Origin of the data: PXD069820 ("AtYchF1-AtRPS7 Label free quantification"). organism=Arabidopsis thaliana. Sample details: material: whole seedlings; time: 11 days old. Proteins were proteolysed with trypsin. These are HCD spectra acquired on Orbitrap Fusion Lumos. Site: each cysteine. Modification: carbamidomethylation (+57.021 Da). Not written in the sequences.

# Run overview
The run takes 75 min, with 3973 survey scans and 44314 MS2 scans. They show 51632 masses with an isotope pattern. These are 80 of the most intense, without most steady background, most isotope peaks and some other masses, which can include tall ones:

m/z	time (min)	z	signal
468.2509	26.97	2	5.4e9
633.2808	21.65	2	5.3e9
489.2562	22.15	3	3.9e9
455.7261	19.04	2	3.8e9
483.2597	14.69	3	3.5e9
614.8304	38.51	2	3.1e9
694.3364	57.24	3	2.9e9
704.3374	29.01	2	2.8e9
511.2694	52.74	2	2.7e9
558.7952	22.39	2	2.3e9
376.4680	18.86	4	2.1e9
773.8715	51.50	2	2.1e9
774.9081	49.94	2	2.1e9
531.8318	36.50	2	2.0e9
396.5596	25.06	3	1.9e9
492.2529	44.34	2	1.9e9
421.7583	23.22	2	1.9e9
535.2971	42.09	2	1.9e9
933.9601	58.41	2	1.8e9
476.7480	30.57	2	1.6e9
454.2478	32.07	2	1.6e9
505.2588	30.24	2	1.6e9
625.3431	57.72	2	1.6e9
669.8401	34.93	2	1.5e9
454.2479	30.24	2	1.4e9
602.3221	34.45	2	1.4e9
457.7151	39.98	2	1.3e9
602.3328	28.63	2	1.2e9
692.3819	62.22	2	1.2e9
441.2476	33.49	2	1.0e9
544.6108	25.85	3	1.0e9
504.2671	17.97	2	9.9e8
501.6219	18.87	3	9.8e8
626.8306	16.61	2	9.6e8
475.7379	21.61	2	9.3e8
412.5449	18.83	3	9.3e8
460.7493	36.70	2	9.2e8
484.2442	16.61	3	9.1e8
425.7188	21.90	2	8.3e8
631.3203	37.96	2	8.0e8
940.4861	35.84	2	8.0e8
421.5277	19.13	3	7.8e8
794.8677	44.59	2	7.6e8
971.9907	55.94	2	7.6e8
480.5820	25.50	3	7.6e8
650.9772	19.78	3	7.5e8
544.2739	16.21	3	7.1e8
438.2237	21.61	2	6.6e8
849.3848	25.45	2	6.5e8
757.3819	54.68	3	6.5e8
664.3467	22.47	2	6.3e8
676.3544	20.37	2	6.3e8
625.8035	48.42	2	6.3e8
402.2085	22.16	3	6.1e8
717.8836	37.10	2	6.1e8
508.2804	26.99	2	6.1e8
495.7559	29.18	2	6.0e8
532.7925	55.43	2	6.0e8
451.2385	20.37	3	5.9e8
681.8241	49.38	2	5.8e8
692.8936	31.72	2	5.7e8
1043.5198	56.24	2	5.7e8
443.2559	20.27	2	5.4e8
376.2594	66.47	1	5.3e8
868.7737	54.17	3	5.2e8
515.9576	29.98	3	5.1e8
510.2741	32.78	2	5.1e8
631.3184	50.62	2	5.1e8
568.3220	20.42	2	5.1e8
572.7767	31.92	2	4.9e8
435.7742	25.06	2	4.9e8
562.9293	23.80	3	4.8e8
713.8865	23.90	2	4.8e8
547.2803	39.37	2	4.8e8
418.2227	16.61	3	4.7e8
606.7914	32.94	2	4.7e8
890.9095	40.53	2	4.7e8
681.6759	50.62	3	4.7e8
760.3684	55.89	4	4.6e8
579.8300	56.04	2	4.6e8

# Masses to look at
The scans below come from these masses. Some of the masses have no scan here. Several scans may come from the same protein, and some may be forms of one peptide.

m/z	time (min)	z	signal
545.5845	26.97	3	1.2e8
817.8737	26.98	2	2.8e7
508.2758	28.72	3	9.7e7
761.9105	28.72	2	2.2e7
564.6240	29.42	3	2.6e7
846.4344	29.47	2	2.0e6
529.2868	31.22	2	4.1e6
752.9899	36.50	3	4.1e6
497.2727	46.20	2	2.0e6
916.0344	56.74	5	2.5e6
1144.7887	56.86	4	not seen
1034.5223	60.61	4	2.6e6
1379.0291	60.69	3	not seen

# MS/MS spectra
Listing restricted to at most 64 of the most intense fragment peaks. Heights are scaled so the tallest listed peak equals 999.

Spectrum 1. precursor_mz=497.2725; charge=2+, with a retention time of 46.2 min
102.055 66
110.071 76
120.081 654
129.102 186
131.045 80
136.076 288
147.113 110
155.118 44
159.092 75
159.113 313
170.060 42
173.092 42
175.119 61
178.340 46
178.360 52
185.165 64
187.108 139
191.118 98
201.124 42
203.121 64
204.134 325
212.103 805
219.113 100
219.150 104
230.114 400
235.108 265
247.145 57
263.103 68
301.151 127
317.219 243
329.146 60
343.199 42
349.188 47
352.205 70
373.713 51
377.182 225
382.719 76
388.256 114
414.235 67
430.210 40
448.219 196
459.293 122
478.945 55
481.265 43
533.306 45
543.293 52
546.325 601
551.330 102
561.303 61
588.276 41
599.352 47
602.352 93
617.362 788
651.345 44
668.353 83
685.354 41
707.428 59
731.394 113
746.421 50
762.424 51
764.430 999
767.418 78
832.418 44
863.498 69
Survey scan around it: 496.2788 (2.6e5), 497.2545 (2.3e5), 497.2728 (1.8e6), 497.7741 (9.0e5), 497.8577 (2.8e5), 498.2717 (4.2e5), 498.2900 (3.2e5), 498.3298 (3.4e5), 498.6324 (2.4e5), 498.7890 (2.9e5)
Matched peaks:
764.430 y8
212.103 b2-H2O
617.362 y7
120.081 immonium F
546.325 y6
230.114 b2
204.134 y2
317.219 y3
377.182 b3
448.219 b4
129.102 y1-H2O
187.108 y2-NH3
301.151 int ASAA
459.293 y5
388.256 y4
147.113 y1
219.150 int VF-CO
219.113 int FA
191.118 int FA-CO
131.045 b1
382.719 y8^2
863.498 y9
247.145 int VF
373.713 y8-H2O^2
746.421 y8-H2O
349.188 a3
599.352 y7-H2O
343.199 int SAAI
588.276 b6-H2O
430.210 b4-H2O
Peptide: [+43.0058]-SVFASAAIGK
Reliability: tentative
Lower-ranked matches: [+43.0058]-SVFASAALGK, tentative
Leucine and isoleucine cannot be told apart here.
From: Thiohydroximate-O-sulfate sulfur/sulfate-lyase (nitrile-forming) NSP1 (NSP1, Q9SDM9) (or a close relative)

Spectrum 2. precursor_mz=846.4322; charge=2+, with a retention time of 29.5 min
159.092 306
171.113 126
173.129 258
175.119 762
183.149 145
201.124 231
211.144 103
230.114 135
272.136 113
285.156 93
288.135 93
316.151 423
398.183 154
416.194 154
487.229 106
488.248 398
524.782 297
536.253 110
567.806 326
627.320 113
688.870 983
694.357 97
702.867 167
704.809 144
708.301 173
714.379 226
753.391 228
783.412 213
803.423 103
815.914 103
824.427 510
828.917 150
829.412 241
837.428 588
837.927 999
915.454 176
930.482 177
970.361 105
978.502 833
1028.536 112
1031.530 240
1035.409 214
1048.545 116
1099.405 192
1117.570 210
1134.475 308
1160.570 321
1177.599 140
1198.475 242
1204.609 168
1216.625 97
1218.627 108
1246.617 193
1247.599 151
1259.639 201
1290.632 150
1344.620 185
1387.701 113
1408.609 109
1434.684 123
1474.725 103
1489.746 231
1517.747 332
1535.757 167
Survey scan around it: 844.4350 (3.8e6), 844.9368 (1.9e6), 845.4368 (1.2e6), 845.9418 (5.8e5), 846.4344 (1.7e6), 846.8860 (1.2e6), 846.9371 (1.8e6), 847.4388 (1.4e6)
Matched peaks:
837.927 p-H2O^2 iso1
175.119 y1
837.428 p-H2O^2
488.248 y4
1517.747 b13
1160.570 y10-NH3
159.092 immonium W
524.782 y9^2
1031.530 y9-NH3
1489.746 a13
753.391 y13^2
783.412 y7-NH3
1259.639 y11-NH3
930.482 y8-NH3
1204.609 b10
702.867 y12^2
398.183 b3-H2O
416.194 b3
1177.599 y10
230.114 int TQ
627.320 y5-NH3
1387.701 y12-NH3
694.357 y12-NH3^2
288.135 b2
Peptide: WTQVETFGVRPSER
Reliability: firm
From: Thiohydroximate-O-sulfate sulfur/sulfate-lyase (nitrile-forming) NSP1 (NSP1, Q9SDM9) (or a close relative)

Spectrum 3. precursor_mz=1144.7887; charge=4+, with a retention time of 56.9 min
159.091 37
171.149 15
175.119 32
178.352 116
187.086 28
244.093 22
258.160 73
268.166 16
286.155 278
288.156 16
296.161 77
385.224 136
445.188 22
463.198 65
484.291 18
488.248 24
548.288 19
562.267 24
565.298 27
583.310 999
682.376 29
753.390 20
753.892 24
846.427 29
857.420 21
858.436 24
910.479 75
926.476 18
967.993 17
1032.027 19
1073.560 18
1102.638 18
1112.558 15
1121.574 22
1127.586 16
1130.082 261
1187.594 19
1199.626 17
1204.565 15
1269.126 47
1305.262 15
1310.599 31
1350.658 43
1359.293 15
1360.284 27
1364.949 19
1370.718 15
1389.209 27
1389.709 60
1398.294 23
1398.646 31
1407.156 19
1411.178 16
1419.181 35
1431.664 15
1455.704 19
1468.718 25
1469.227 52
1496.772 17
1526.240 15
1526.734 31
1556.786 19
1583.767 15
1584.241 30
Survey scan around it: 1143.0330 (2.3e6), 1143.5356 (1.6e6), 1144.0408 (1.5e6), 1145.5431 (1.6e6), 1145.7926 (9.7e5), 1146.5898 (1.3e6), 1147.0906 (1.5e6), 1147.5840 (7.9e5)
Against scan 2, the neutral mass is about 2884.28 Da heavier. Shared peaks include that scan's y1, y4 and y13^2.
Matched peaks:
286.155 b2
1130.082 y19^2
385.224 b3
910.479 y15^2
258.160 a2
1469.227 y24^2 iso1
1269.126 y21^2
1350.658 y22^2
159.091 immonium W
1419.181 y23^2
175.119 y1
1526.734 y25^2 iso1
1310.599 y33^3
846.427 y14^2
1468.718 y24^2
488.248 y4
753.892 y13^2 iso1
1121.574 y19-NH3^2
753.390 y13^2
548.288 int WVVY
1032.027 y17^2
1187.594 y20^2
1364.949 y34^3
484.291 b4
967.993 y16^2
1204.565 y30^3
1583.767 y26^2
1526.240 y25^2
Peptide: VWVVYGFNGCEVDDVHYYDPVQDKWTQVETFGVRPSER
Reliability: firm
From: Thiohydroximate-O-sulfate sulfur/sulfate-lyase (nitrile-forming) NSP1 (NSP1, Q9SDM9) (or a close relative)

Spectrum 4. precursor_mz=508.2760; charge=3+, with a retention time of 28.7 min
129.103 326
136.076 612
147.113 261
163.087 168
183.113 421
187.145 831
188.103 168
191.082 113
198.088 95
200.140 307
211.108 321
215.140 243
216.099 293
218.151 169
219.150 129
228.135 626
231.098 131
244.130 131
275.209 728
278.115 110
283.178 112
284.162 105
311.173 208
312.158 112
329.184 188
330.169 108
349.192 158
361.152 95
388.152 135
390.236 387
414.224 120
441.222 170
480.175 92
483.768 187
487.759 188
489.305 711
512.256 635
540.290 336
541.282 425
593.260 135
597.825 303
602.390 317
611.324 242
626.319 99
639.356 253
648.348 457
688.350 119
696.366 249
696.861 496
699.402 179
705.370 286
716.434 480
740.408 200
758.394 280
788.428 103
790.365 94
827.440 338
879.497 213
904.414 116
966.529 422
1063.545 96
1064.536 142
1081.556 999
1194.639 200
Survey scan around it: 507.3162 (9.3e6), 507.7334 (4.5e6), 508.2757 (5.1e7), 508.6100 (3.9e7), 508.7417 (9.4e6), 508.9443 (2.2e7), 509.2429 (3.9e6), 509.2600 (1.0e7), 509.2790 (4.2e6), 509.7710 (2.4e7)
Matched peaks:
1081.556 y9
187.145 int TL-CO
275.209 y2
489.305 y4
228.135 b2
136.076 immonium Y
696.861 y12-NH3^2
716.434 y6
648.348 y11^2
541.282 y9^2
966.529 y8
390.236 y3
129.103 y1-H2O
211.108 b2-NH3
602.390 y5
200.140 a2
597.825 y10^2
216.099 int NT
705.370 y12^2
147.113 y1
696.366 y12-H2O^2
215.140 int TL
879.497 y7
311.173 b3-H2O
1194.639 y10
329.184 b3
483.768 y8^2
699.402 y6-NH3
188.103 int NT-CO
1064.536 y9-NH3
244.130 int DK
904.414 b8-NH3
312.158 b3-NH3
278.115 int YN
330.169 int TLD
626.319 b6-H2O
1063.545 y9-H2O
198.088 int NT-H2O
790.365 b7-NH3
480.175 int DSYN
Peptide: LNTLDSYNIVDKK
Reliability: firm
From: Thiohydroximate-O-sulfate sulfur/sulfate-lyase (nitrile-forming) NSP1 (NSP1, Q9SDM9) (or a close relative)
Likely co-fragmented peptide: EEFVYMAK (2+), giving y2 218.151, y3 349.192, y4 512.256, y5 611.324, y6 758.394

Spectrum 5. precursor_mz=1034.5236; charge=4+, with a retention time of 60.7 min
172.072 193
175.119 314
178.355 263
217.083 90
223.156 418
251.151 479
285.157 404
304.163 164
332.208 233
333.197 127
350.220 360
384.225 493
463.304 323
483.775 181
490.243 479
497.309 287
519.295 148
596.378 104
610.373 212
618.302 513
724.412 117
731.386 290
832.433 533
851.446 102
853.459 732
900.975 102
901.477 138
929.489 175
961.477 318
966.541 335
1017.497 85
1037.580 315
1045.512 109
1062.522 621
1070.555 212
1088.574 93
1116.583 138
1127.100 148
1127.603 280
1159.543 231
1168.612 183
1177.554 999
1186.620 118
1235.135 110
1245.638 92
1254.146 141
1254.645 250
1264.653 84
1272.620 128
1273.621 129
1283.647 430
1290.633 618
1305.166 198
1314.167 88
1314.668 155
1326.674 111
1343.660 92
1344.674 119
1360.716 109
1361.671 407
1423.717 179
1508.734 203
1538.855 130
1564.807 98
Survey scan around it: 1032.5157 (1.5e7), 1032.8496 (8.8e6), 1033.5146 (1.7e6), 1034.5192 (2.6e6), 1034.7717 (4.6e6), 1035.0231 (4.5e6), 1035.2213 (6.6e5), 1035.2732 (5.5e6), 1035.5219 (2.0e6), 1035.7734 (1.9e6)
Matched peaks:
1177.554 y9
853.459 b8
1062.522 y8
1290.633 y10
832.433 y6
618.302 y4
251.151 b2
490.243 y3
1283.647 b12
223.156 a2
1361.671 y11
350.220 b3
966.541 b9
463.304 b4
961.477 y7
1037.580 b10
175.119 y1
731.386 y5
1127.603 b22^2 iso1
1254.645 b25-H2O^2
332.208 b3-H2O
1159.543 y9-H2O
610.373 b5
1070.555 b21^2
1508.734 y12
1305.166 b26-H2O^2
1168.612 b11
483.775 b9^2
929.489 b18^2
304.163 y2
1314.668 b26^2 iso1
1127.100 b22^2
519.295 b10^2
901.477 b17^2 iso1
1273.621 y10-H2O iso1
1272.620 y10-H2O
1344.674 y11-H2O iso1
724.412 b7
1235.135 b24^2
900.975 b17^2
851.446 b16^2
1343.660 y11-H2O
217.083 int TD
1314.167 b26^2
Peptide: HIVIFGGEIAMDPLAHVGPGQLTDGTFALDTETLQWER
Reliability: firm
From: Thiohydroximate-O-sulfate sulfur/sulfate-lyase (nitrile-forming) NSP1 (NSP1, Q9SDM9) (or a close relative)

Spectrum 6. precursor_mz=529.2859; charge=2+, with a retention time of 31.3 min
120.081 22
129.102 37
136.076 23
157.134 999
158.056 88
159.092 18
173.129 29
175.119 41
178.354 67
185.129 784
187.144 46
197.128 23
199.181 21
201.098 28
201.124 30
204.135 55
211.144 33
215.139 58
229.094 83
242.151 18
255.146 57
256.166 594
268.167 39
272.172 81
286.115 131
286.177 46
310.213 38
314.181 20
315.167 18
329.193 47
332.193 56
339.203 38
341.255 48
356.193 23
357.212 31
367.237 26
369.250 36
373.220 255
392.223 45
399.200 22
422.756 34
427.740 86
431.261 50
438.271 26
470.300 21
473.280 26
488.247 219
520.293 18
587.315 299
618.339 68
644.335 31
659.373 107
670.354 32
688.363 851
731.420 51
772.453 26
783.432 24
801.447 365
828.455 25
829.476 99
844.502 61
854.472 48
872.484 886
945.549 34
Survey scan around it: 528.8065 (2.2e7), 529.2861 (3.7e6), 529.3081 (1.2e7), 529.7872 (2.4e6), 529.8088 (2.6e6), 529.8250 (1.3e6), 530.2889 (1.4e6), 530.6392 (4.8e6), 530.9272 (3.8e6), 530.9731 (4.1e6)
Matched peaks:
286.115 b4
659.373 y6
829.476 y8
158.056 b2
229.094 b3
332.193 y3
204.135 y2
431.261 y4
129.102 y1-H2O
201.098 a3
772.453 y7
399.200 b5
314.181 y3-H2O
315.167 y3-NH3
Peptide: [+43.0058]-GGAGLEVVQGK
Reliability: speculative
From: Thiohydroximate-O-sulfate sulfur/sulfate-lyase (nitrile-forming) NSP1 (NSP1, Q9SDM9) (or a close relative), if the peptide is right

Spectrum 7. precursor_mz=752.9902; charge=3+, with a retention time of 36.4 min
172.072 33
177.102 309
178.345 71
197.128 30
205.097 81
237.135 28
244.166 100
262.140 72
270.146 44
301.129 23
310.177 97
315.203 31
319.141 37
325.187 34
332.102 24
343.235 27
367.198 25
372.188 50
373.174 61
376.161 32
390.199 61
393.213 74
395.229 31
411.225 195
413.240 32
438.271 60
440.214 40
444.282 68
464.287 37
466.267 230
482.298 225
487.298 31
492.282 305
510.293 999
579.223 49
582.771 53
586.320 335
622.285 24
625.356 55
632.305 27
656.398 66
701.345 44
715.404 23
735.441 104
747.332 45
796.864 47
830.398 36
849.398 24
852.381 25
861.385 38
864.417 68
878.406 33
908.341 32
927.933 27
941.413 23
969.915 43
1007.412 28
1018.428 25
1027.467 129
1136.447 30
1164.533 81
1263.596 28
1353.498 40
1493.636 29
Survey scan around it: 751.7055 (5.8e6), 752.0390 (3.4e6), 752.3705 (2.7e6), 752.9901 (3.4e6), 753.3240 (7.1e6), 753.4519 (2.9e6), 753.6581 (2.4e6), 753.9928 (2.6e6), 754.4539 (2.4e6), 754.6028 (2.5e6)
Matched peaks:
586.320 y5
177.102 a2
1027.467 y8
205.097 b2
1164.533 y9
262.140 y2
864.417 y7
373.174 y3-NH3
390.199 y3
582.771 y9^2
372.188 y3-H2O
579.223 int HYYD
796.864 y13^2
747.332 y12^2
701.345 y6
969.915 y16^2
440.214 int DPVQ
861.385 y14^2
319.141 b3
325.187 int PVQ
376.161 b4
1263.596 y10
632.305 y10^2
1018.428 y17-NH3^2
852.381 y14-H2O^2
332.102 int NGC
301.129 b3-H2O
941.413 y15^2
Peptide: GFNGCEVDDVHYYDPVQDK
Reliability: firm
From: Thiohydroximate-O-sulfate sulfur/sulfate-lyase (nitrile-forming) NSP1 (NSP1, Q9SDM9) (or a close relative)

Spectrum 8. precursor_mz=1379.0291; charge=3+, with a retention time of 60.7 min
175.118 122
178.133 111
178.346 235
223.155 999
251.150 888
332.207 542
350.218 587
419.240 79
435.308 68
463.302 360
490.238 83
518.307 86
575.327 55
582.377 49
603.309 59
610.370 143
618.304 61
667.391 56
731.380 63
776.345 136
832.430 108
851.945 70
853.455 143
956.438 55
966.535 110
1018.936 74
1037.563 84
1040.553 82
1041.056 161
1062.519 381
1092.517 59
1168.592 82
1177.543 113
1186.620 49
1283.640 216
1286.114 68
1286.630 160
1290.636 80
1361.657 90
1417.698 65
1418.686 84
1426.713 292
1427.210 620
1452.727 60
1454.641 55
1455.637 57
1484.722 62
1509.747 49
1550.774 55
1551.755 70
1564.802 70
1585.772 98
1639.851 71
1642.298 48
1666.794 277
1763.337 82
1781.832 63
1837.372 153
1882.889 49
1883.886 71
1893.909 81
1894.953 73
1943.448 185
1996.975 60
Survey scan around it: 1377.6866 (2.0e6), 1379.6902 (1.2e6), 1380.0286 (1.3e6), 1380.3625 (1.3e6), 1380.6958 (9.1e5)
The same neutral mass as scan 5, in a different charge state and at about the same time. The peaks in common include scan 5's y3, y4, y5, y6, y8, y9, y10 and y11.
Matched peaks:
223.155 a2
251.150 b2
1427.210 y26^2 iso1
350.218 b3
332.207 b3-H2O
1062.519 y8
463.302 b4
1426.713 y26^2
1666.794 y14
1283.640 b12
853.455 b8
610.370 b5
175.118 y1
1177.543 y9
966.535 b9
832.430 y6
1361.657 y11
518.307 int PLAHV
1037.563 b10
490.238 y3
1763.337 y33^2
1290.636 y10
419.240 int PLAH
1883.886 y16 iso1
1564.802 b15
1286.114 y23^2
435.308 a4
1417.698 y26-H2O^2
731.380 y5
1781.832 y15
618.304 y4
667.391 b6
575.327 int PLAHVG
1882.889 y16
582.377 a5
Peptide: HIVIFGGEIAMDPLAHVGPGQLTDGTFALDTETLQWER
Reliability: firm
From: Thiohydroximate-O-sulfate sulfur/sulfate-lyase (nitrile-forming) NSP1 (NSP1, Q9SDM9) (or a close relative)

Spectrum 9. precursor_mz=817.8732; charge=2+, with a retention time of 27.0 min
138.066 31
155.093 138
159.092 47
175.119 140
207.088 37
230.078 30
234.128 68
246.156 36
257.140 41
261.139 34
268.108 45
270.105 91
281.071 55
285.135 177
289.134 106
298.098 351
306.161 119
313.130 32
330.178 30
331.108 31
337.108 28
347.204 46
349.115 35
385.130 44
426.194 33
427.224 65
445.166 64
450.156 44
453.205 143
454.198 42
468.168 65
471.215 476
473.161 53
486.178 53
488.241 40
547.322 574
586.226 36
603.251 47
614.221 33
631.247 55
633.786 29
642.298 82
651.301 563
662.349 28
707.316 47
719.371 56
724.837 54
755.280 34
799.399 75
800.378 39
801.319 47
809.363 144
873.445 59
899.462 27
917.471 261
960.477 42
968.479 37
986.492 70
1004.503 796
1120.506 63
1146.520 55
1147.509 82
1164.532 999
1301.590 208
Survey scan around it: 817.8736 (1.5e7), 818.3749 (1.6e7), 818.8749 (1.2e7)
Matched peaks:
1164.532 y11
1004.503 y10
547.322 y5
651.301 y12^2
471.215 b3
298.098 int HC
917.471 y9
1301.590 y12
285.135 int FH
809.363 p-NH3^2
453.205 b3-H2O
175.119 y1
306.161 a2
270.105 int HC-CO
1147.509 y11-NH3
642.298 y12-H2O^2
799.399 y8-NH3
986.492 y10-H2O
445.166 int FHC
719.371 y7
1146.520 y11-H2O
631.247 b4
724.837 y13^2
486.178 int HCST
801.319 b6-H2O
159.092 immonium W
603.251 a4
347.204 y3
385.130 int HCS
257.140 int FH-CO
246.156 y2
330.178 y3-NH3
662.349 y6
899.462 y9-H2O
Peptide: WFHCSTPGDSLTAR
Reliability: firm
From: Thiohydroximate-O-sulfate sulfur/sulfate-lyase (nitrile-forming) NSP1 (NSP1, Q9SDM9) (or a close relative)

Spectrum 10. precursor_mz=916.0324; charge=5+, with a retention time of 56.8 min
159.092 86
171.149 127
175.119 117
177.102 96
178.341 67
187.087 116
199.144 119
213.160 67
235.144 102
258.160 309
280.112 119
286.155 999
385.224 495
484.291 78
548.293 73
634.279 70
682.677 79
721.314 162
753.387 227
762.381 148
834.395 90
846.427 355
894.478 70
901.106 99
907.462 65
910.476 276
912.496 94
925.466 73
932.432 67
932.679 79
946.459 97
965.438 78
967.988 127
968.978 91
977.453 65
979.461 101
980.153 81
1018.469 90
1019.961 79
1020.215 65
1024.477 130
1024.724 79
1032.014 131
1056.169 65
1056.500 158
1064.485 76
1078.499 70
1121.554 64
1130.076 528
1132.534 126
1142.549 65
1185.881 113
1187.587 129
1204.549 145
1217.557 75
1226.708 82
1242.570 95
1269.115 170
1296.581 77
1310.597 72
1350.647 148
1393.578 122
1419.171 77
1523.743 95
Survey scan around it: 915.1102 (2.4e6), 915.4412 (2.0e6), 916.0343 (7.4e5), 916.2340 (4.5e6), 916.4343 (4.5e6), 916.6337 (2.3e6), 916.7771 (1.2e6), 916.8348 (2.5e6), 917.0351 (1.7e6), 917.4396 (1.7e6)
Same neutral mass as scan 3, in a different charge state and at about the same time. Shared peaks include that scan's y17^2, y19^2, y20^2, y21^2, y22^2, y23^2, y30^3 and y33^3.
Matched peaks:
286.155 b2
1130.076 y19^2
385.224 b3
846.427 y14^2
258.160 a2
910.476 y15^2
753.387 y13^2
1269.115 y21^2
1056.500 y26^3 iso1
1350.647 y22^2
1204.549 y30^3
1032.014 y17^2
1024.477 b25^3
1187.587 y20^2
171.149 int VV-CO
967.988 y16^2
199.144 int VV
175.119 y1
946.459 y23^3
1242.570 y31^3
159.092 immonium W
484.291 b4
1419.171 y23^2
1310.597 y33^3
1056.169 y26^3
1121.554 y19-NH3^2
Peptide: VWVVYGFNGCEVDDVHYYDPVQDKWTQVETFGVRPSER
Reliability: good
From: Thiohydroximate-O-sulfate sulfur/sulfate-lyase (nitrile-forming) NSP1 (NSP1, Q9SDM9) (or a close relative)

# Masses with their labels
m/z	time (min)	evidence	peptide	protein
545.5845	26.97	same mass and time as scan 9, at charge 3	WFHCSTPGDSLTAR	NSP1 (or a close relative)
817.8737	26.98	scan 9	WFHCSTPGDSLTAR	NSP1 (or a close relative)
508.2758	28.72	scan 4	LNTLDSYNIVDKK	NSP1 (or a close relative)
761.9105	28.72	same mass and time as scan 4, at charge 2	LNTLDSYNIVDKK	NSP1 (or a close relative)
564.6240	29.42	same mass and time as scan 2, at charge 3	WTQVETFGVRPSER	NSP1 (or a close relative)
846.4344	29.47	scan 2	WTQVETFGVRPSER	NSP1 (or a close relative)
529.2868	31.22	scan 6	[+43.0058]-GGAGLEVVQGK (only a guess)	NSP1 (or a close relative), if the peptide is right
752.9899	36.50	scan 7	GFNGCEVDDVHYYDPVQDK	NSP1 (or a close relative)
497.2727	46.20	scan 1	[+43.0058]-SVFASAAIGK (I or L uncertain)	NSP1 (or a close relative)
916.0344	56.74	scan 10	VWVVYGFNGCEVDDVHYYDPVQDKWTQVETFGVRPSER	NSP1 (or a close relative)
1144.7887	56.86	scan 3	VWVVYGFNGCEVDDVHYYDPVQDKWTQVETFGVRPSER	NSP1 (or a close relative)
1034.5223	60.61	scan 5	HIVIFGGEIAMDPLAHVGPGQLTDGTFALDTETLQWER	NSP1 (or a close relative)
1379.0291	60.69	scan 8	HIVIFGGEIAMDPLAHVGPGQLTDGTFALDTETLQWER	NSP1 (or a close relative)

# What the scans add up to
- Scans 1, 2, 3, 4, 5, 7, 8, 9 and 10: 7 peptides of Thiohydroximate-O-sulfate sulfur/sulfate-lyase (nitrile-forming) NSP1 (NSP1, Q9SDM9). These scans cover residues 293-319 and 331-416 of its 470 residues. Each could also come from a close relative. Scan 6 may belong here too.